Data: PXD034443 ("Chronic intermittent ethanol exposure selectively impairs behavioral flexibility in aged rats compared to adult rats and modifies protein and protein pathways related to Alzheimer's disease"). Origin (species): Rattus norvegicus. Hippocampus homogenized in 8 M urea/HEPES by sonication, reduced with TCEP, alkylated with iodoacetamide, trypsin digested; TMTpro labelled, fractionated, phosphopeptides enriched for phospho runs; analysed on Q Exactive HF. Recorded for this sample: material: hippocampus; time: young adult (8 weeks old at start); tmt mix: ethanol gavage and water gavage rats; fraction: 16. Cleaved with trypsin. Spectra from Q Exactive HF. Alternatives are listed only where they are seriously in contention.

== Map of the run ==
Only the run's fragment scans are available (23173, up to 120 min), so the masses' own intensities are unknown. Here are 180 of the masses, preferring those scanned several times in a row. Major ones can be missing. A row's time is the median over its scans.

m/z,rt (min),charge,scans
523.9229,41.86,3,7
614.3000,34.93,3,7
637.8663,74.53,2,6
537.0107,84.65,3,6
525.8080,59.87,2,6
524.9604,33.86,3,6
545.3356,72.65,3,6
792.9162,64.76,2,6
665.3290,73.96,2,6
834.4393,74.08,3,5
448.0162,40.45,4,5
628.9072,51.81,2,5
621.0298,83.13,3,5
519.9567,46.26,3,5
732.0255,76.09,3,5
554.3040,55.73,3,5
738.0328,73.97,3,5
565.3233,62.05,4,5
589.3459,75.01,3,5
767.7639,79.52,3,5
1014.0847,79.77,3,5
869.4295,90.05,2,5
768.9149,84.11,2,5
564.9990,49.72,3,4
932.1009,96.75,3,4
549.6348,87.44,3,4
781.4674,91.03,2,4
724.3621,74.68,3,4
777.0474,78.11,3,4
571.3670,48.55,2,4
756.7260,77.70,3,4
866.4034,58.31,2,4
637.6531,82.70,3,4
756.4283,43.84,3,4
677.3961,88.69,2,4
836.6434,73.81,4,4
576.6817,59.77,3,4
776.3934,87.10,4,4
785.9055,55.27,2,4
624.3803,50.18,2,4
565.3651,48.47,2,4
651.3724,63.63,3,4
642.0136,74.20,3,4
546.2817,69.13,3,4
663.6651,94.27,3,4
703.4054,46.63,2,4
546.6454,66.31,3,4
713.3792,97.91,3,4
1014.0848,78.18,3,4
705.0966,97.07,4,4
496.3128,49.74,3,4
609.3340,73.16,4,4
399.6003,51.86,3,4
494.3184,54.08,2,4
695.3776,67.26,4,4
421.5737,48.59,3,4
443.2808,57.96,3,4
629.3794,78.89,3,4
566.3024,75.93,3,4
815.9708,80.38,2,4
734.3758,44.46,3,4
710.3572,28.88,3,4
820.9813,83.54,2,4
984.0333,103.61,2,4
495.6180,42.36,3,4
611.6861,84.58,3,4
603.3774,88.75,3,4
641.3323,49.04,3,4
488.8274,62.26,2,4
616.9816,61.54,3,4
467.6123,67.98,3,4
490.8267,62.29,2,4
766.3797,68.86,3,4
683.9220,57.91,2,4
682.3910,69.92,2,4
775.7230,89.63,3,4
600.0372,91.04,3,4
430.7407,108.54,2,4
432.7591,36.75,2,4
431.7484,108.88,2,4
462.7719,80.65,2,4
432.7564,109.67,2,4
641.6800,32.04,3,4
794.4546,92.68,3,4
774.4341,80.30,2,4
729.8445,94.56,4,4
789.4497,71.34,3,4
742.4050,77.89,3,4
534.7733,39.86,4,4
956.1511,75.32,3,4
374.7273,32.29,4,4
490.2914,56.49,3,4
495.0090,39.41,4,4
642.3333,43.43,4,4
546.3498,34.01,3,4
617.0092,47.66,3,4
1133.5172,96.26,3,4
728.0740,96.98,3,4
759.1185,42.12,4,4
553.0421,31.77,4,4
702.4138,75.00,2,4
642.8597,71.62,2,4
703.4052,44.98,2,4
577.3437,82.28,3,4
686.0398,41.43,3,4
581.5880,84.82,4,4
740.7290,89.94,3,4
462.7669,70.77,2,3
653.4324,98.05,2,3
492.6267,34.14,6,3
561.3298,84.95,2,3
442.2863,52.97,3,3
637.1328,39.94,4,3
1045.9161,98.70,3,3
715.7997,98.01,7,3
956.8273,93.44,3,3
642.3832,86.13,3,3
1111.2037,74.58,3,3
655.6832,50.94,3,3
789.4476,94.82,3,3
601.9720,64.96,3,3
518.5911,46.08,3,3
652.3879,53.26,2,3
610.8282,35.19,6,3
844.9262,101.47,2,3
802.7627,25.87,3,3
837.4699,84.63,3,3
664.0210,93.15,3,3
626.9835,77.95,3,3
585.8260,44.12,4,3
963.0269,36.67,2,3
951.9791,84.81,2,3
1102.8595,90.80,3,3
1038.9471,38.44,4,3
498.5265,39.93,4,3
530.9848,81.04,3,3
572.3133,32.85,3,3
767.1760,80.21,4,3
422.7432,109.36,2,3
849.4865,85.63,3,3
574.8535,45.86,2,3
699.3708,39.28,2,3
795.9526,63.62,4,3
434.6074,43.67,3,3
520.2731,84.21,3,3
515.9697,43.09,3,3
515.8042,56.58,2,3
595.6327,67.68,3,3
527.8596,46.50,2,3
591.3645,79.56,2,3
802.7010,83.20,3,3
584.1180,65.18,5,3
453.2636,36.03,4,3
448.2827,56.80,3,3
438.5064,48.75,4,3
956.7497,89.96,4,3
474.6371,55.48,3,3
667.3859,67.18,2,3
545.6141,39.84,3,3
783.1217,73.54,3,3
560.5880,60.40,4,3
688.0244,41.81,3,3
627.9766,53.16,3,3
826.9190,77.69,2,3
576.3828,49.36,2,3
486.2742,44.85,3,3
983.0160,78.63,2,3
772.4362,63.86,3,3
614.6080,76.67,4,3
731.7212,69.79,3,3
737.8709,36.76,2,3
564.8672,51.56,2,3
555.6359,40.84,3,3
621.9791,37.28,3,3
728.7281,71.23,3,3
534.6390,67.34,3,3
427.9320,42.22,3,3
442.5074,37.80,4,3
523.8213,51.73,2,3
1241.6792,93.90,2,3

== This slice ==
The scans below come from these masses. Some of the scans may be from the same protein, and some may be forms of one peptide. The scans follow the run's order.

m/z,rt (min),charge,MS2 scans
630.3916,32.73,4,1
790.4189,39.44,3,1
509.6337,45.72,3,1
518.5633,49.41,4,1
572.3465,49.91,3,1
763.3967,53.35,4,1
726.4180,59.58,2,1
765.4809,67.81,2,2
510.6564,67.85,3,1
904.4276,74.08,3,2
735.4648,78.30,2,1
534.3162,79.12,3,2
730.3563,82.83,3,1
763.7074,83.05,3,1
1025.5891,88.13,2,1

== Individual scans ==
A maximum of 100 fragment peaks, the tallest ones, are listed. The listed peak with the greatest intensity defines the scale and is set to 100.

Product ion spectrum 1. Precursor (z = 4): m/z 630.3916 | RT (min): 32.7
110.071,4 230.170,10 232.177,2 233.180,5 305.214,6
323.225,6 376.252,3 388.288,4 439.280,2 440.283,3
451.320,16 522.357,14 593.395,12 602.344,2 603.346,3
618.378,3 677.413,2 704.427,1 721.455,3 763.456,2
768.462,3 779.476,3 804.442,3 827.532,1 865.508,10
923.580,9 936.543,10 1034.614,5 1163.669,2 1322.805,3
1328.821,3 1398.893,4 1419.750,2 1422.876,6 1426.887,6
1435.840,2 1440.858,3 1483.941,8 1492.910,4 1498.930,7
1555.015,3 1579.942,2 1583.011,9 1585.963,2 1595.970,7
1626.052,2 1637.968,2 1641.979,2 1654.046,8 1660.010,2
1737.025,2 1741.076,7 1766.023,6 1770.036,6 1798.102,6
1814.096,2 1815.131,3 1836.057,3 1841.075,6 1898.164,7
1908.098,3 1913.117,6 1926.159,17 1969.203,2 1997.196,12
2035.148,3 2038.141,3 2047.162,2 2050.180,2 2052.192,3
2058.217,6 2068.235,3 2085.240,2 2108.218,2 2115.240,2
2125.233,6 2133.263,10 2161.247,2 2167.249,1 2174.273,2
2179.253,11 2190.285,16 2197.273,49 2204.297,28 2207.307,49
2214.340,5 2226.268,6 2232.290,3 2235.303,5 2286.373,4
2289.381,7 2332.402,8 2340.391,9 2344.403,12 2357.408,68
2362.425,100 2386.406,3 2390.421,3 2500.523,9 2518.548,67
Interpretation: [TMTpro]-AK[TMTpro]DK[TMTpro]QVASGQAAK[TMTpro] - confident, 99%
From: Microtubule-associated protein 6 (Map6, Q63560)
Assigned peaks:
mz,ion
305.214,intact tag
376.252,b(1)
451.320,y(1)
522.357,y(2)
593.395,y(3)
704.427,y(4)-NH3
721.455,y(4)
827.532,b(7)^2+
865.508,y(6)
923.580,b(3)
936.543,y(7)
1034.614,b(12)^2+
1163.669,y(9)
1483.941,b(5)
1555.015,a(6)
1583.011,b(6)
1595.970,y(10)
1626.052,a(7)
1654.046,b(7)
1741.076,b(8)
1798.102,b(9)
1898.164,a(10)
1926.159,b(10)
1969.203,a(11)
1997.196,b(11)
2068.235,b(12)
2518.548,prec

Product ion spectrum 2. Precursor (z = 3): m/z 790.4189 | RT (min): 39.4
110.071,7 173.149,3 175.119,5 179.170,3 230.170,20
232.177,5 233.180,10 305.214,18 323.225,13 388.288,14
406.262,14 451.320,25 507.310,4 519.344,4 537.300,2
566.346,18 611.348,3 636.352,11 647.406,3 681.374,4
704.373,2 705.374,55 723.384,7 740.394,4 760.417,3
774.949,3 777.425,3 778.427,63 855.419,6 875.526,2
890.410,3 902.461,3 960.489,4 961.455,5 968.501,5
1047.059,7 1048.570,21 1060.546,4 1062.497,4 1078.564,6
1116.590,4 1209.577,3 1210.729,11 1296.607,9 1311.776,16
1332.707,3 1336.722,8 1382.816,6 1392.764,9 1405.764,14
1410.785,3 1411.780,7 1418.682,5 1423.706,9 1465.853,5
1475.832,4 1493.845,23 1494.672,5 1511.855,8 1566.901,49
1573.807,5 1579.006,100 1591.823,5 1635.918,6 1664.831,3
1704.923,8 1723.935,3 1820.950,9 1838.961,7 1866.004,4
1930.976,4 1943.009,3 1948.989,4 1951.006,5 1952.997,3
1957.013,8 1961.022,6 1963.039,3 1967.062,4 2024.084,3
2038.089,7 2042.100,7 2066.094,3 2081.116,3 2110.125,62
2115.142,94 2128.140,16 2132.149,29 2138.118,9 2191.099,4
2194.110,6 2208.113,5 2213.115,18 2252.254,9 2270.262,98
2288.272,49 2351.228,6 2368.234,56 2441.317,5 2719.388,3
Interpretation: [TMTpro]-TTESPS[Phospho]ATK[TMTpro]PDDK[TMTpro] - likely, 80%; or [TMTpro]-TTES[Phospho]PSATK[TMTpro]PDDK[TMTpro] - unlikely, 15%
These differ only in where the modification sits.
From: Microtubule-associated protein 6 (Map6, Q63560)
Assigned peaks (best match):
mz,ion
305.214,intact tag
406.262,b(1)
451.320,y(1)
507.310,b(2)
566.346,y(2)
636.352,b(3)
681.374,y(3)
705.374,b(4)-H2O
723.384,b(4)
760.417,y(4)-H2O
774.949,y(9)-H3PO4^2+
778.427,y(4)
902.461,b(11)^2+
960.489,b(7)-H3PO4
1210.729,y(5)
1311.776,y(6)
1382.816,y(7)
1493.845,b(9)-H3PO4
1573.807,b(9)-H2O
1591.823,b(9)
1635.918,y(10)-H3PO4
1820.950,b(12)-H3PO4
1866.004,y(12)-H3PO4

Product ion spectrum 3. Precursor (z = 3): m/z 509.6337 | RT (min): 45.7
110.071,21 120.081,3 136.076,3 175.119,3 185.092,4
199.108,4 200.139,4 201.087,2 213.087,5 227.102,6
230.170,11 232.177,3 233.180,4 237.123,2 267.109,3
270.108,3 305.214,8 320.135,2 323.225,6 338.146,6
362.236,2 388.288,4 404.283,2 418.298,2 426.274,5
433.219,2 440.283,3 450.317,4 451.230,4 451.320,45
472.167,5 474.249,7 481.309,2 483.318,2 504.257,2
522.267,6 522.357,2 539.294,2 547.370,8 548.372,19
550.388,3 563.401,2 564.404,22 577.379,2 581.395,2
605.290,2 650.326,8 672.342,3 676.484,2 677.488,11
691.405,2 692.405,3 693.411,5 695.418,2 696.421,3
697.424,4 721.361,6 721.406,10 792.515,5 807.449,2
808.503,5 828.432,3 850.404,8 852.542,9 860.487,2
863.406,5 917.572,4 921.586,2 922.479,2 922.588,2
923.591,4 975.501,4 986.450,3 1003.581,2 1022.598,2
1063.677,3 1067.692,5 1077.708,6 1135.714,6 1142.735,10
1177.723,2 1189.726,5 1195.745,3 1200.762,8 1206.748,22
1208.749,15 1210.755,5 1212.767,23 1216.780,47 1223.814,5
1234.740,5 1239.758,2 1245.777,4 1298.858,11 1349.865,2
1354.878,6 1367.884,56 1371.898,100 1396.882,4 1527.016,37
Interpretation: EHALAQAELLK[TMTpro] - confident, 99%
From: Secretory carrier-associated membrane protein 1 (Scamp1, P56603)
Assigned peaks:
mz,ion
110.071,imm H
267.109,b(2)
305.214,intact tag
320.135,b(3)-H2O
338.146,b(3)
433.219,b(4)-H2O
451.230,b(4)
451.320,y(1)
504.257,b(5)-H2O
522.267,b(5)
564.404,y(2)
650.326,b(6)
677.488,y(3)
721.361,b(7)
850.404,b(8)

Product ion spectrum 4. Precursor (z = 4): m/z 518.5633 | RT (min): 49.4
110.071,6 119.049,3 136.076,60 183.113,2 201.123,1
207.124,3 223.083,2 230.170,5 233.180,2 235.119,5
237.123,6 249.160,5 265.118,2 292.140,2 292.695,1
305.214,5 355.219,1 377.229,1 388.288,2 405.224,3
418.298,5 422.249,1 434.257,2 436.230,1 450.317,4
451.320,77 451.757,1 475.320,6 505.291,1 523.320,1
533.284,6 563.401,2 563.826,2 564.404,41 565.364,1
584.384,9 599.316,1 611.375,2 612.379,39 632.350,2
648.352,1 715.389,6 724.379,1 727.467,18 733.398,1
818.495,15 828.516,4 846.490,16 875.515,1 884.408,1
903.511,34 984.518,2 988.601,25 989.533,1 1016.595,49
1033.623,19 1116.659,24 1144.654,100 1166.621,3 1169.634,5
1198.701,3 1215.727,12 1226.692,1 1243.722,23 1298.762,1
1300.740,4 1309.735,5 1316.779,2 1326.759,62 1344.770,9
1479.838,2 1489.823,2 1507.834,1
Interpretation: [TMTpro]-IGHPHGLQVTYLK[TMTpro] - confident, 99%
From: ArfGAP with dual PH domains 1 (Adap1, A0A8I5ZRW6)
Assigned peaks:
mz,ion
110.071,imm H
136.076,imm Y
183.113,internal VT-H2O
201.123,internal VT
207.124,internal HP-CO
235.119,internal HP
237.123,internal TY-CO
265.118,internal TY
292.140,internal GHP
305.214,intact tag
355.219,b(4)^2+
405.224,internal PHGL
418.298,b(1)
436.230,internal HGLQ
451.320,y(1)
475.320,b(2)
533.284,internal PHGLQ
563.826,b(8)-H2O^2+
564.404,y(2)
584.384,a(3)
612.379,b(3)
632.350,internal PHGLQV
727.467,y(3)
818.495,a(5)
828.516,y(4)
846.490,b(5)
875.515,a(6)
903.511,b(6)
988.601,a(7)
1016.595,b(7)
1116.659,a(8)
1144.654,b(8)
1215.727,a(9)
1226.692,b(9)-NH3
1243.722,b(9)
1316.779,a(10)
1326.759,b(10)-H2O
1344.770,b(10)
1479.838,a(11)
1489.823,b(11)-H2O
1507.834,b(11)

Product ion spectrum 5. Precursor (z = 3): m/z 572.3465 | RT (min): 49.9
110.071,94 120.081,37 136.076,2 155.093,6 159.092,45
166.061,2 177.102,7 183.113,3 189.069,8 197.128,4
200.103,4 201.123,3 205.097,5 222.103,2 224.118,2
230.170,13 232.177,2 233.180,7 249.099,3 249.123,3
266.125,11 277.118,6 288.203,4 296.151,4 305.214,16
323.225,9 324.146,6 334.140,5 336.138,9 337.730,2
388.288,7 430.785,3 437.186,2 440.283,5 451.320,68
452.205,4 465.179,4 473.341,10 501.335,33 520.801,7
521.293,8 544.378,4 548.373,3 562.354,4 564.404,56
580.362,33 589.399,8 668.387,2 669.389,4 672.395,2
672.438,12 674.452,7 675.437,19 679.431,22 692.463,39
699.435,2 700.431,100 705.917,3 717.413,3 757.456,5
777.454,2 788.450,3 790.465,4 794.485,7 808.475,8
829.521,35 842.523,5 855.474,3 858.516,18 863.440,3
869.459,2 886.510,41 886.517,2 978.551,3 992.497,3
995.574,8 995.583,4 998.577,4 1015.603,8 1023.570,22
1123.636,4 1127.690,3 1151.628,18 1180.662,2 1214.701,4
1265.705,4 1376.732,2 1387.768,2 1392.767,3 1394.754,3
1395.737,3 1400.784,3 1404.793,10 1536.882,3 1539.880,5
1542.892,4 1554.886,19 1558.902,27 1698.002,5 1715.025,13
Interpretation: [TMTpro]-PVAQWHQLK[TMTpro] - confident, 99%
From: Synaptotagmin-7 (Syt7, Q62747)
Assigned peaks:
mz,ion
110.071,imm H
159.092,imm W
200.103,internal AQ
266.125,internal HQ
296.151,internal WH-CO
305.214,intact tag
324.146,internal WH
451.320,y(1)
452.205,internal QWH
473.341,a(2)
501.335,b(2)
544.378,a(3)
564.404,y(2)
672.438,a(4)
674.452,y(3)-H2O
675.437,y(3)-NH3
692.463,y(3)
700.431,b(4)
829.521,y(4)
858.516,a(5)
886.510,b(5)
995.574,a(6)
998.577,y(5)-NH3
1015.603,y(5)
1023.570,b(6)
1123.636,a(7)
1151.628,b(7)
1214.701,y(7)
1715.025,prec

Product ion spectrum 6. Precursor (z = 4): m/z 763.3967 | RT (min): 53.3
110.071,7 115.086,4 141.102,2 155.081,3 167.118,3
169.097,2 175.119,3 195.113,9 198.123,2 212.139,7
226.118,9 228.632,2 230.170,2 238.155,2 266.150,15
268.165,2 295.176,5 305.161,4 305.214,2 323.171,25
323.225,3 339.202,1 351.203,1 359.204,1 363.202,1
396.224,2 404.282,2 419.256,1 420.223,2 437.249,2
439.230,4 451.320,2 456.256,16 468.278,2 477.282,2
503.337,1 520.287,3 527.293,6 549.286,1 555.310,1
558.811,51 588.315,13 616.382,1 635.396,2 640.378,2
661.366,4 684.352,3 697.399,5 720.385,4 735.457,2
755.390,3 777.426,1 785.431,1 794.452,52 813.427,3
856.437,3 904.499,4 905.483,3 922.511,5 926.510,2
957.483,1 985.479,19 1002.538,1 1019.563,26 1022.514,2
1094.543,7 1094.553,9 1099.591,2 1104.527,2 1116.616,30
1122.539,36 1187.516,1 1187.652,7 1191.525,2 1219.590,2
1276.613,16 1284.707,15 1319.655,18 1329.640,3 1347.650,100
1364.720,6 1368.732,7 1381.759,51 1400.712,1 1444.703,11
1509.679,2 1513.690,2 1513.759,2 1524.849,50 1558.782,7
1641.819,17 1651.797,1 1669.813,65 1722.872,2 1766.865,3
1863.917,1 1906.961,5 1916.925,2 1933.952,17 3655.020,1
Interpretation: [TMTpro]-YSEATEHPGAPPQPPAPPQPGLAPPSR - confident, 99%
From: Microtubule-associated protein 6 (Map6, Q63560)
Assigned peaks:
mz,ion
110.071,imm H
141.102,internal AP-CO
155.081,internal PG
167.118,internal PP-CO
169.097,internal AP
175.119,y(1)
195.113,internal PP
198.123,internal PQ-CO
226.118,internal PQ
228.632,y(4)^2+
266.150,internal APP
268.165,internal PGL
305.214,intact tag
323.171,internal PPQ
339.202,internal PGLA
359.204,y(3)
363.202,internal PPAP
396.224,internal QPGL
420.223,internal PPQP
439.230,y(4)-NH3
456.256,y(4)
468.278,b(1)
527.293,y(5)
555.310,b(2)
558.811,y(11)^2+
588.315,internal PPQPPA
640.378,y(6)
684.352,b(3)
697.399,y(7)
755.390,b(4)
777.426,y(8)-NH3
794.452,y(8)
856.437,b(5)
904.499,y(9)-H2O
905.483,y(9)-NH3
922.511,y(9)
957.483,a(6)
985.479,b(6)
1002.538,y(10)-NH3
1019.563,y(10)
1094.543,a(7)
1099.591,y(11)-NH3
1104.527,b(7)-H2O
1116.616,y(11)
1122.539,b(7)
1187.652,y(12)
1219.590,b(8)
1276.613,b(9)
1284.707,y(13)
1319.655,a(10)
1329.640,b(10)-H2O
1347.650,b(10)
1364.720,y(14)-NH3
1381.759,y(14)
1444.703,b(11)
1641.819,a(13)
1651.797,b(13)-H2O
1669.813,b(13)
1766.865,b(14)
1863.917,b(15)

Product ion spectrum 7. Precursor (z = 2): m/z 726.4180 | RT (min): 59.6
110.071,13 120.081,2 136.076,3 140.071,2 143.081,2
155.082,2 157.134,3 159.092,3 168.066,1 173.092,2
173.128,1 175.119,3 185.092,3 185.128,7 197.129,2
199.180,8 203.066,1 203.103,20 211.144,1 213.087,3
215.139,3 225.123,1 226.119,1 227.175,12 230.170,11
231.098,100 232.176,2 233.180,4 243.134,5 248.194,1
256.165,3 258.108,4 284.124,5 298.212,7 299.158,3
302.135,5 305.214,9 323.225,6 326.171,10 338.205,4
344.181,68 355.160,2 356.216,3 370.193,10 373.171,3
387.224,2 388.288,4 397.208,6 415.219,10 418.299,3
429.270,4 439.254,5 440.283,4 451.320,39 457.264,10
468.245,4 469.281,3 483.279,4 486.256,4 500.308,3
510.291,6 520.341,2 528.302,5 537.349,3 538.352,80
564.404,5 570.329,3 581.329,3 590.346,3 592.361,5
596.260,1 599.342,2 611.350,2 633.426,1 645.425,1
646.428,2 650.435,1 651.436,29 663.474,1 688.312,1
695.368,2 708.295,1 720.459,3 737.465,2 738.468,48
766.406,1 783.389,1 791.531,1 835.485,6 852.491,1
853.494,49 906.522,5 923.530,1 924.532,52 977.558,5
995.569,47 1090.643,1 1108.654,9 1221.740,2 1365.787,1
Interpretation: TELLAADSLSK[TMTpro] - confident, 99%
From: Diacylglycerol lipase-alpha (Dagla, Q5YLM1)
Assigned peaks:
mz,ion
143.081,internal AA
157.134,internal LA-CO
185.128,internal LA
199.180,internal LL-CO
203.066,internal DS
203.103,a(2)
213.087,b(2)-H2O
215.139,internal EL-CO
225.123,internal EL-H2O
227.175,internal LL
231.098,b(2)
243.134,internal EL
256.165,internal LAA
258.108,internal AAD
298.212,internal LLA
305.214,intact tag
326.171,b(3)-H2O
338.205,internal ELL-H2O
344.181,b(3)
356.216,internal ELL
429.270,a(4)
439.254,b(4)-H2O
451.320,y(1)
457.264,b(4)
500.308,a(5)
510.291,b(5)-H2O
520.341,y(2)-H2O
528.302,b(5)
538.352,y(2)
581.329,b(6)-H2O
599.342,b(6)
633.426,y(3)-H2O
651.436,y(3)
720.459,y(4)-H2O
738.468,y(4)
783.389,b(8)-H2O
835.485,y(5)-H2O
853.494,y(5)
906.522,y(6)-H2O
924.532,y(6)
977.558,y(7)-H2O
995.569,y(7)
1090.643,y(8)-H2O
1108.654,y(8)
1221.740,y(9)

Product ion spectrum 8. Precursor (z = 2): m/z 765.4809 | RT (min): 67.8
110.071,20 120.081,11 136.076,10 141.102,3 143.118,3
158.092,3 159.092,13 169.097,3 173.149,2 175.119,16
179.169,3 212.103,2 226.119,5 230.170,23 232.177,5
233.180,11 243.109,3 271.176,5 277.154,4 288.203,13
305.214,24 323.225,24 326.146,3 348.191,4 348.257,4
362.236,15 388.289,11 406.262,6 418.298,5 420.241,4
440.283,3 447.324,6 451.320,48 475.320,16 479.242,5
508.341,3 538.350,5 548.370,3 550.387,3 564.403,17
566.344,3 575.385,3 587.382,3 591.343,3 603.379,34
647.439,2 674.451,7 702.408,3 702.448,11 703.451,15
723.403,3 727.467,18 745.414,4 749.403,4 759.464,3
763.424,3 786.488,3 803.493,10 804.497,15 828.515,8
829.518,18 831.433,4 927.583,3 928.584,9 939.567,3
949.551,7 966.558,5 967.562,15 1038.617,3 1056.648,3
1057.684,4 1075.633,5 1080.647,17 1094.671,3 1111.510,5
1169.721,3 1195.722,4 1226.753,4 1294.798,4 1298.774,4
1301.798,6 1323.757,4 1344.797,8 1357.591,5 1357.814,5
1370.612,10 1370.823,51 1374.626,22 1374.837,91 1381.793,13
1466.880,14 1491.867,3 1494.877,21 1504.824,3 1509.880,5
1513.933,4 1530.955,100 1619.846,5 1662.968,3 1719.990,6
Relative to scan 4, the neutral mass is about 541.28 Da lighter. Shared peaks include that scan's y(1), y(2), y(3) and y(4). Shifted by that mass: scan 4's b(6) to 362.236 (b(1) here), b(7) to 475.320 (b(2) here), b(8) to 603.379 (b(3) here), b(9) to 702.448 (b(4) here), b(10) to 803.493 (b(5) here).
Interpretation: [TMTpro]-GLQVTYLK[TMTpro] - confident, 99%
From: ArfGAP with dual PH domains 1 (Adap1, A0A8I5ZRW6)
Assigned peaks:
mz,ion
136.076,imm Y
305.214,intact tag
362.236,b(1)
447.324,a(2)
451.320,y(1)
475.320,b(2)
564.403,y(2)
575.385,a(3)
603.379,b(3)
674.451,a(4)
702.448,b(4)
727.467,y(3)
803.493,b(5)
828.515,y(4)
927.583,y(5)
966.558,b(6)
1038.617,y(6)-NH3

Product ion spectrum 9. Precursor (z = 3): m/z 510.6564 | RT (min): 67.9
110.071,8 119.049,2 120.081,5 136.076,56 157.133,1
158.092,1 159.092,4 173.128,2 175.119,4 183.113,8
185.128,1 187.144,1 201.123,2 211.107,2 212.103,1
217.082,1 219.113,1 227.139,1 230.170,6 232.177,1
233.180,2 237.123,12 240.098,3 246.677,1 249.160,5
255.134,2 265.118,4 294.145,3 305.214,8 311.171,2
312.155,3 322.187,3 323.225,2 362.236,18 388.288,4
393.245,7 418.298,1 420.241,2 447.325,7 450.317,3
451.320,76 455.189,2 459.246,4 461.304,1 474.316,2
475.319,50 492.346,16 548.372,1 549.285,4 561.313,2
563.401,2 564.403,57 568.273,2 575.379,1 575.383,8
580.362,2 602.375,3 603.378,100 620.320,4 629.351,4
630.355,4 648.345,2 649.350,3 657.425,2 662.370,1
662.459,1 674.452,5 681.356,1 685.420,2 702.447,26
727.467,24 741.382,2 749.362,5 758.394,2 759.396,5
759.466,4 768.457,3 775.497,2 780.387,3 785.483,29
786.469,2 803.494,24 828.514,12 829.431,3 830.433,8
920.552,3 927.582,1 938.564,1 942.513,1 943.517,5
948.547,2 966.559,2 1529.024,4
The same neutral mass as scan 8, in a different charge state and at about the same time. The peaks in common include that scan's b(4), b(5), b(6), y(1), y(2), y(3), y(4) and y(5).
Interpretation: [TMTpro]-GLQVTYLK[TMTpro] - confident, 99%
From: ArfGAP with dual PH domains 1 (Adap1, A0A8I5ZRW6)
Assigned peaks:
mz,ion
136.076,imm Y
173.128,internal VT-CO
183.113,internal VT-H2O
201.123,internal VT
237.123,internal TY-CO
265.118,internal TY
305.214,intact tag
362.236,b(1)
447.325,a(2)
451.320,y(1)
475.319,b(2)
564.403,y(2)
575.383,a(3)
603.378,b(3)
674.452,a(4)
685.420,b(4)-NH3
702.447,b(4)
727.467,y(3)
775.497,a(5)
785.483,b(5)-H2O
786.469,b(5)-NH3
803.494,b(5)
828.514,y(4)
927.582,y(5)
938.564,a(6)
948.547,b(6)-H2O
966.559,b(6)

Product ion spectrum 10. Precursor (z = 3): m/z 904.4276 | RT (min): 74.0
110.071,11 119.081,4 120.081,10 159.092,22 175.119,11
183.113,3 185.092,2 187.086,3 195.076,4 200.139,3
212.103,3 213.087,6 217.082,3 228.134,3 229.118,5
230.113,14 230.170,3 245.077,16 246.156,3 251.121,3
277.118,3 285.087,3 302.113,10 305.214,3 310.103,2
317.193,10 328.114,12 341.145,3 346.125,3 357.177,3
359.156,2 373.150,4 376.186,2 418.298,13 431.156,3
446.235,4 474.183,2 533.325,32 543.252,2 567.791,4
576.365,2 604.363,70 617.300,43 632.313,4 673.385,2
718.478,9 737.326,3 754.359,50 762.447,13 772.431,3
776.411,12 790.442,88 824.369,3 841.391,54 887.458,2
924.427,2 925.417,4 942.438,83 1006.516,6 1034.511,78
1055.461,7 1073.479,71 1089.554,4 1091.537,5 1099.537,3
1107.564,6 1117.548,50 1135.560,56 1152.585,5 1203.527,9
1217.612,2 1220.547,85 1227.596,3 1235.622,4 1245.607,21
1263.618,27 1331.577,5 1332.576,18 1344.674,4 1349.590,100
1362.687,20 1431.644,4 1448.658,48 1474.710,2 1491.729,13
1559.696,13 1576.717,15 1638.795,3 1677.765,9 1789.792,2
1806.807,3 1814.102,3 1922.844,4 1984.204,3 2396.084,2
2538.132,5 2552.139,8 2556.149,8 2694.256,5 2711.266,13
Interpretation: [TMTpro]-LDAWDETQVEFMTSHGNEAAR - confident, 99%
From: ArfGAP with dual PH domains 1 (Adap1, A0A8I5ZRW6)
Assigned peaks:
mz,ion
110.071,imm H
120.081,imm F
159.092,imm W
175.119,y(1)
200.139,internal QV-CO
212.103,internal TQ-H2O
217.082,internal DE-CO
228.134,internal QV
229.118,internal VE
230.113,internal TQ
245.077,internal DE
246.156,y(2)
277.118,internal EF
302.113,internal WD
305.214,intact tag
317.193,y(3)
328.114,internal DET-H2O
341.145,internal ETQ-H2O
346.125,internal DET
357.177,internal QVE
359.156,internal ETQ
373.150,internal DAW
376.186,internal VEF
418.298,b(1)
431.156,internal WDE
446.235,y(4)
474.183,internal DETQ
533.325,b(2)
543.252,y(5)-NH3
576.365,a(3)
604.363,b(3)
617.300,y(6)
737.326,y(7)-NH3
754.359,y(7)
762.447,a(4)
772.431,b(4)-H2O
790.442,b(4)
824.369,y(8)-NH3
841.391,y(8)
887.458,b(5)-H2O
924.427,y(9)-H2O
925.417,y(9)-NH3
942.438,y(9)
1006.516,a(6)
1034.511,b(6)
1055.461,y(10)-H2O
1073.479,y(10)
1107.564,a(7)
1117.548,b(7)-H2O
1135.560,b(7)
1203.527,y(11)-NH3
1220.547,y(11)
1235.622,a(8)
1245.607,b(8)-H2O
1263.618,b(8)
1331.577,y(12)-H2O
1344.674,b(9)-H2O
1349.590,y(12)
1362.687,b(9)
1431.644,y(13)-NH3
1448.658,y(13)
1474.710,b(10)-NH3
1491.729,b(10)
1559.696,y(14)-NH3
1576.717,y(14)
1638.795,b(11)
1677.765,y(15)
1789.792,y(16)-NH3
1806.807,y(16)
2711.266,prec

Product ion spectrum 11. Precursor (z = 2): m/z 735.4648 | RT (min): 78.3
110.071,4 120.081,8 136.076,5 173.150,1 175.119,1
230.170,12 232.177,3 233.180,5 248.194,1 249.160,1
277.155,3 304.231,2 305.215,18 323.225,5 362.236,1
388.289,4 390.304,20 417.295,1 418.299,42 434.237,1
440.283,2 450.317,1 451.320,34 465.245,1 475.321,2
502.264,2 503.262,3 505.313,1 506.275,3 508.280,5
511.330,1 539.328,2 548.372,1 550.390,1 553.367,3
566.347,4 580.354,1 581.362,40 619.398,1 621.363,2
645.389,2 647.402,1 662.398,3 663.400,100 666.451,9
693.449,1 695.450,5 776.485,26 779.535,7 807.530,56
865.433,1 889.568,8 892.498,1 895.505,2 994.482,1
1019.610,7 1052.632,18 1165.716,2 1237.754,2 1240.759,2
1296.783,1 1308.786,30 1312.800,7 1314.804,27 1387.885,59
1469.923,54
Interpretation: [TMTpro]-IYLLPDK[TMTpro] - confident, 99%
From: Synaptotagmin-7 (Syt7, Q62747)
Assigned peaks:
mz,ion
136.076,imm Y
249.160,internal YL-CO
277.155,internal YL
305.215,intact tag
390.304,a(1)
418.299,b(1)
451.320,y(1)
553.367,a(2)
566.347,y(2)
581.362,b(2)
645.389,y(3)-H2O
663.400,y(3)
666.451,a(3)
776.485,y(4)
779.535,a(4)
807.530,b(4)
889.568,y(5)
1019.610,b(6)
1052.632,y(6)
1469.923,prec

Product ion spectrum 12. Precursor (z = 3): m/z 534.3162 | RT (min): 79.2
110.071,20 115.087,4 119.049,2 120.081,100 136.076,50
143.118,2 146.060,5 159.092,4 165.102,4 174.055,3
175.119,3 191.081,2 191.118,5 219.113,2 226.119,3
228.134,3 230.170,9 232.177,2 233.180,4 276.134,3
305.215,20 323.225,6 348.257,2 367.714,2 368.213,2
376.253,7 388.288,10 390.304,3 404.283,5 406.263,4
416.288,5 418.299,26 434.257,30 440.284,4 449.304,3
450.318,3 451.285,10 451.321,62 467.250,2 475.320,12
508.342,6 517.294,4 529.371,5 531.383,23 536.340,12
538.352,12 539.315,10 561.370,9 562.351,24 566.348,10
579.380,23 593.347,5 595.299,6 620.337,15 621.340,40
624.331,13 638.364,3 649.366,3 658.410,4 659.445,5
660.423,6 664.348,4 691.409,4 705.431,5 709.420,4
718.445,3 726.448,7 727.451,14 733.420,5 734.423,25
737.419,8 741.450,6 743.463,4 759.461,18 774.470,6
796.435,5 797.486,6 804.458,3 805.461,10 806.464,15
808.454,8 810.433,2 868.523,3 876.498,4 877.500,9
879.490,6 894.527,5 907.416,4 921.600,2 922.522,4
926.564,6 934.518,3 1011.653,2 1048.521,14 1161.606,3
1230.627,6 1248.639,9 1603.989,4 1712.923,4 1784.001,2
Interpretation: [TMTpro]-EWIAAFQK[TMTpro] - confident, 99%
From: ArfGAP with dual PH domains 1 (Adap1, A0A8I5ZRW6)
Assigned peaks:
mz,ion
120.081,imm F
159.092,imm W
305.215,intact tag
406.263,a(1)
434.257,b(1)
451.321,y(1)
561.370,y(2)-H2O
562.351,y(2)-NH3
579.380,y(2)
620.337,b(2)
705.431,a(3)
709.420,y(3)-NH3
726.448,y(3)
733.420,b(3)
797.486,y(4)
804.458,b(4)
868.523,y(5)

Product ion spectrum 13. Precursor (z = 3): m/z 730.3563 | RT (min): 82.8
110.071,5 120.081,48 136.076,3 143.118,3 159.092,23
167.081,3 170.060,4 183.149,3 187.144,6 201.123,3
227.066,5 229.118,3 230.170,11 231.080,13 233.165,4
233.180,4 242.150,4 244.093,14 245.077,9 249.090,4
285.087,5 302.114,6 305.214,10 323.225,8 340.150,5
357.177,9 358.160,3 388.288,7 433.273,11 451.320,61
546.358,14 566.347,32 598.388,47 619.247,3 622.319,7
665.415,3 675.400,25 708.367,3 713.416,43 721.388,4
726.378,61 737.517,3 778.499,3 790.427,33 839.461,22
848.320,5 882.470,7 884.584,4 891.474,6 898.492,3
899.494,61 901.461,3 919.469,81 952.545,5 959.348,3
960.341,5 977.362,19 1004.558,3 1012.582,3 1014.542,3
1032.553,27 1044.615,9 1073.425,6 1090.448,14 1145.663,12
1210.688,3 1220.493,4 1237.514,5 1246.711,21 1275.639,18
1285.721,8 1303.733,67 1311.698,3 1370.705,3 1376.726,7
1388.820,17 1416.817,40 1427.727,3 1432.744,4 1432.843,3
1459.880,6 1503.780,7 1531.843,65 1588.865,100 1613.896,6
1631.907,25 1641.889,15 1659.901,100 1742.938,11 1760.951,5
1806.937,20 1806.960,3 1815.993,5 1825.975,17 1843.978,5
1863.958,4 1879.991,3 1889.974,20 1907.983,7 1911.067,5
Interpretation: NSGSC[Carbamidomethyl]LGGDEIFLLC[Carbamidomethyl]DK[TMTpro] - confident, 99%
From: Transcription factor p65 (Rela, Q7TQN4)
Assigned peaks:
mz,ion
120.081,imm F
305.214,intact tag
451.320,y(1)
566.347,y(2)
619.247,b(6)
708.367,y(3)-H2O
726.378,y(3)
839.461,y(4)
848.320,b(9)
952.545,y(5)
959.348,b(10)-H2O
960.341,b(10)-NH3
977.362,b(10)
1073.425,b(11)-NH3
1090.448,b(11)
1220.493,b(12)-NH3
1237.514,b(12)

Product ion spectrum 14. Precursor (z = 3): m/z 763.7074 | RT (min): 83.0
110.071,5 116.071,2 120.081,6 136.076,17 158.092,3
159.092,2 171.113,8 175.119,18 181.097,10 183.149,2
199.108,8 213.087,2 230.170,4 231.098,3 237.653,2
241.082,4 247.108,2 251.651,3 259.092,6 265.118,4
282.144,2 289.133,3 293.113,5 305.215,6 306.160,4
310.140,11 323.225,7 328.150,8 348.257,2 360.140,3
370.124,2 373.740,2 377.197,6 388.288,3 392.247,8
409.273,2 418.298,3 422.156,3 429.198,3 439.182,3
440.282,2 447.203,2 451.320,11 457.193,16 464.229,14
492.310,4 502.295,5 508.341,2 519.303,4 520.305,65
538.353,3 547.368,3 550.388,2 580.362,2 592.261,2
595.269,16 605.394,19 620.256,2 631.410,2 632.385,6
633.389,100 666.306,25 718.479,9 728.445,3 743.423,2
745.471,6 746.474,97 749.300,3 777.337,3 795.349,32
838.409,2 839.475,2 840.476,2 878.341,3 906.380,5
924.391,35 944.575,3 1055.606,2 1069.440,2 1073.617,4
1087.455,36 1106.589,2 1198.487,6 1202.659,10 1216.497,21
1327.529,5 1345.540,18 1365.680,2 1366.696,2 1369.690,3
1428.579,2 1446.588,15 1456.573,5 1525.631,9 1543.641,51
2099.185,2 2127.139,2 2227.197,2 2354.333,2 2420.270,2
Interpretation: [TMTpro]-SQILPTEEYEEAMSAMR - confident, 99%
From: Transmembrane prolyl 4-hydroxylase (P4htm, A6I372)
Assigned peaks:
mz,ion
136.076,imm Y
158.092,y(1)-NH3
171.113,internal PT-CO
175.119,y(1)
181.097,internal PT-H2O
199.108,internal PT
213.087,internal TE-H2O
231.098,internal TE
241.082,internal EE-H2O
259.092,internal EE
265.118,internal EY-CO
289.133,y(2)-NH3
293.113,internal EY
305.215,intact tag
306.160,y(2)
310.140,internal PTE-H2O
328.150,internal PTE
360.140,internal TEE
377.197,y(3)
392.247,b(1)
422.156,internal EEY
447.203,y(4)-NH3
457.193,internal PTEE
464.229,y(4)
492.310,a(2)
502.295,b(2)-H2O
520.305,b(2)
595.269,y(5)
605.394,a(3)
620.256,internal PTEEY
633.389,b(3)
666.306,y(6)
718.479,a(4)
746.474,b(4)
749.300,internal PTEEYE
777.337,y(7)-H2O
795.349,y(7)
906.380,y(8)-H2O
924.391,y(8)
944.575,b(6)
1055.606,b(7)-H2O
1069.440,y(9)-H2O
1073.617,b(7)
1087.455,y(9)
1198.487,y(10)-H2O
1202.659,b(8)
1216.497,y(10)
1327.529,y(11)-H2O
1345.540,y(11)
1428.579,y(12)-H2O
1446.588,y(12)
1525.631,y(13)-H2O
1543.641,y(13)

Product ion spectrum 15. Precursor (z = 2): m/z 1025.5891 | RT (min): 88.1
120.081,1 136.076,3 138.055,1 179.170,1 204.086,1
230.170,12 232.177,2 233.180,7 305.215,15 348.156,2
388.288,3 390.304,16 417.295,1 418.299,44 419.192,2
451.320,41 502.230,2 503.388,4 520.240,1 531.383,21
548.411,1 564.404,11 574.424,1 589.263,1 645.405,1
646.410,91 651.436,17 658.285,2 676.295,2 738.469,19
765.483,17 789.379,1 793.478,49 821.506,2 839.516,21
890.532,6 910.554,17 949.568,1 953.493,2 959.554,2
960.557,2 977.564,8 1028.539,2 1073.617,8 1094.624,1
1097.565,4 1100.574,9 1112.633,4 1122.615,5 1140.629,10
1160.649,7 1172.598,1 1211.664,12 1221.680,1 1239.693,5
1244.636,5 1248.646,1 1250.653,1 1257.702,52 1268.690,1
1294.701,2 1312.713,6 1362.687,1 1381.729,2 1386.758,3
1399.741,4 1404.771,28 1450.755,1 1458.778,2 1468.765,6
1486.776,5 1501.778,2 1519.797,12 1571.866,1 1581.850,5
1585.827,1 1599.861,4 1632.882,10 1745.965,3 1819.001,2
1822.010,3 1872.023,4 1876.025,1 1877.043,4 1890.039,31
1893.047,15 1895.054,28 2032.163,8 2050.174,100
Interpretation: [TMTpro]-LIDFPSYATSSIK[TMTpro] - confident, 99%
From: NADH-ubiquinone oxidoreductase chain 5 (Mt-nd5, P11661)
Assigned peaks:
mz,ion
120.081,imm F
136.076,imm Y
305.215,intact tag
348.156,internal PSY
390.304,a(1)
418.299,b(1)
419.192,internal PSYA
451.320,y(1)
503.388,a(2)
520.240,internal PSYAT
531.383,b(2)
564.404,y(2)
646.410,b(3)
651.436,y(3)
738.469,y(4)
765.483,a(4)
793.478,b(4)
821.506,y(5)-H2O
839.516,y(5)
890.532,b(5)
910.554,y(6)
949.568,a(6)
959.554,b(6)-H2O
977.564,b(6)
1073.617,y(7)
1112.633,a(7)
1122.615,b(7)-H2O
1140.629,b(7)
1160.649,y(8)
1211.664,b(8)
1239.693,y(9)-H2O
1257.702,y(9)
1294.701,b(9)-H2O
1312.713,b(9)
1381.729,b(10)-H2O
1386.758,y(10)-H2O
1399.741,b(10)
1404.771,y(10)
1458.778,a(11)
1468.765,b(11)-H2O
1486.776,b(11)
1501.778,y(11)-H2O
1519.797,y(11)
1571.866,a(12)
1581.850,b(12)-H2O
1599.861,b(12)
1632.882,y(12)
2050.174,prec

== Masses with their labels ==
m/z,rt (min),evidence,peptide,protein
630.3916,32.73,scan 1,[TMTpro]-AK[TMTpro]DK[TMTpro]QVASGQAAK[TMTpro],Map6
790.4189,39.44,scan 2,[TMTpro]-TTESPS[Phospho]ATK[TMTpro]PDDK[TMTpro] (site uncertain),Map6
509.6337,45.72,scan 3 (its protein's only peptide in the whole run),EHALAQAELLK[TMTpro],Scamp1 (rests on one peptide)
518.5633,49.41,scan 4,[TMTpro]-IGHPHGLQVTYLK[TMTpro],Adap1
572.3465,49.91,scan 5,[TMTpro]-PVAQWHQLK[TMTpro],Syt7
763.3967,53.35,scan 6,[TMTpro]-YSEATEHPGAPPQPPAPPQPGLAPPSR,Map6
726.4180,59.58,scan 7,TELLAADSLSK[TMTpro],Dagla
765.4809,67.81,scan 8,[TMTpro]-GLQVTYLK[TMTpro],Adap1
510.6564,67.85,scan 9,[TMTpro]-GLQVTYLK[TMTpro],Adap1
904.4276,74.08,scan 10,[TMTpro]-LDAWDETQVEFMTSHGNEAAR,Adap1
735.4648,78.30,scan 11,[TMTpro]-IYLLPDK[TMTpro],Syt7
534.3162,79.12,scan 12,[TMTpro]-EWIAAFQK[TMTpro],Adap1
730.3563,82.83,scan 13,NSGSC[Carbamidomethyl]LGGDEIFLLC[Carbamidomethyl]DK[TMTpro],Rela
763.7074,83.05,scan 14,[TMTpro]-SQILPTEEYEEAMSAMR,P4htm
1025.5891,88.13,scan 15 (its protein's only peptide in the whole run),[TMTpro]-LIDFPSYATSSIK[TMTpro],Mt-nd5 (rests on one peptide)

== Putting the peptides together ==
- Scans 1, 2 and 6: 3 peptides of Microtubule-associated protein 6 (Map6, Q63560). These scans cover residues 33-59, 572-584 and 587-599 of its 952 residues.
- Scans 4, 8, 9, 10 and 12: 4 peptides of ArfGAP with dual PH domains 1 (Adap1, A0A8I5ZRW6). These scans cover residues 112-132, 239-251 and 396-403 of its 424 residues.
- Scans 5 and 11: 2 peptides of Synaptotagmin-7 (Syt7, Q62747). These scans cover residues 177-183 and 394-402 of its 403 residues.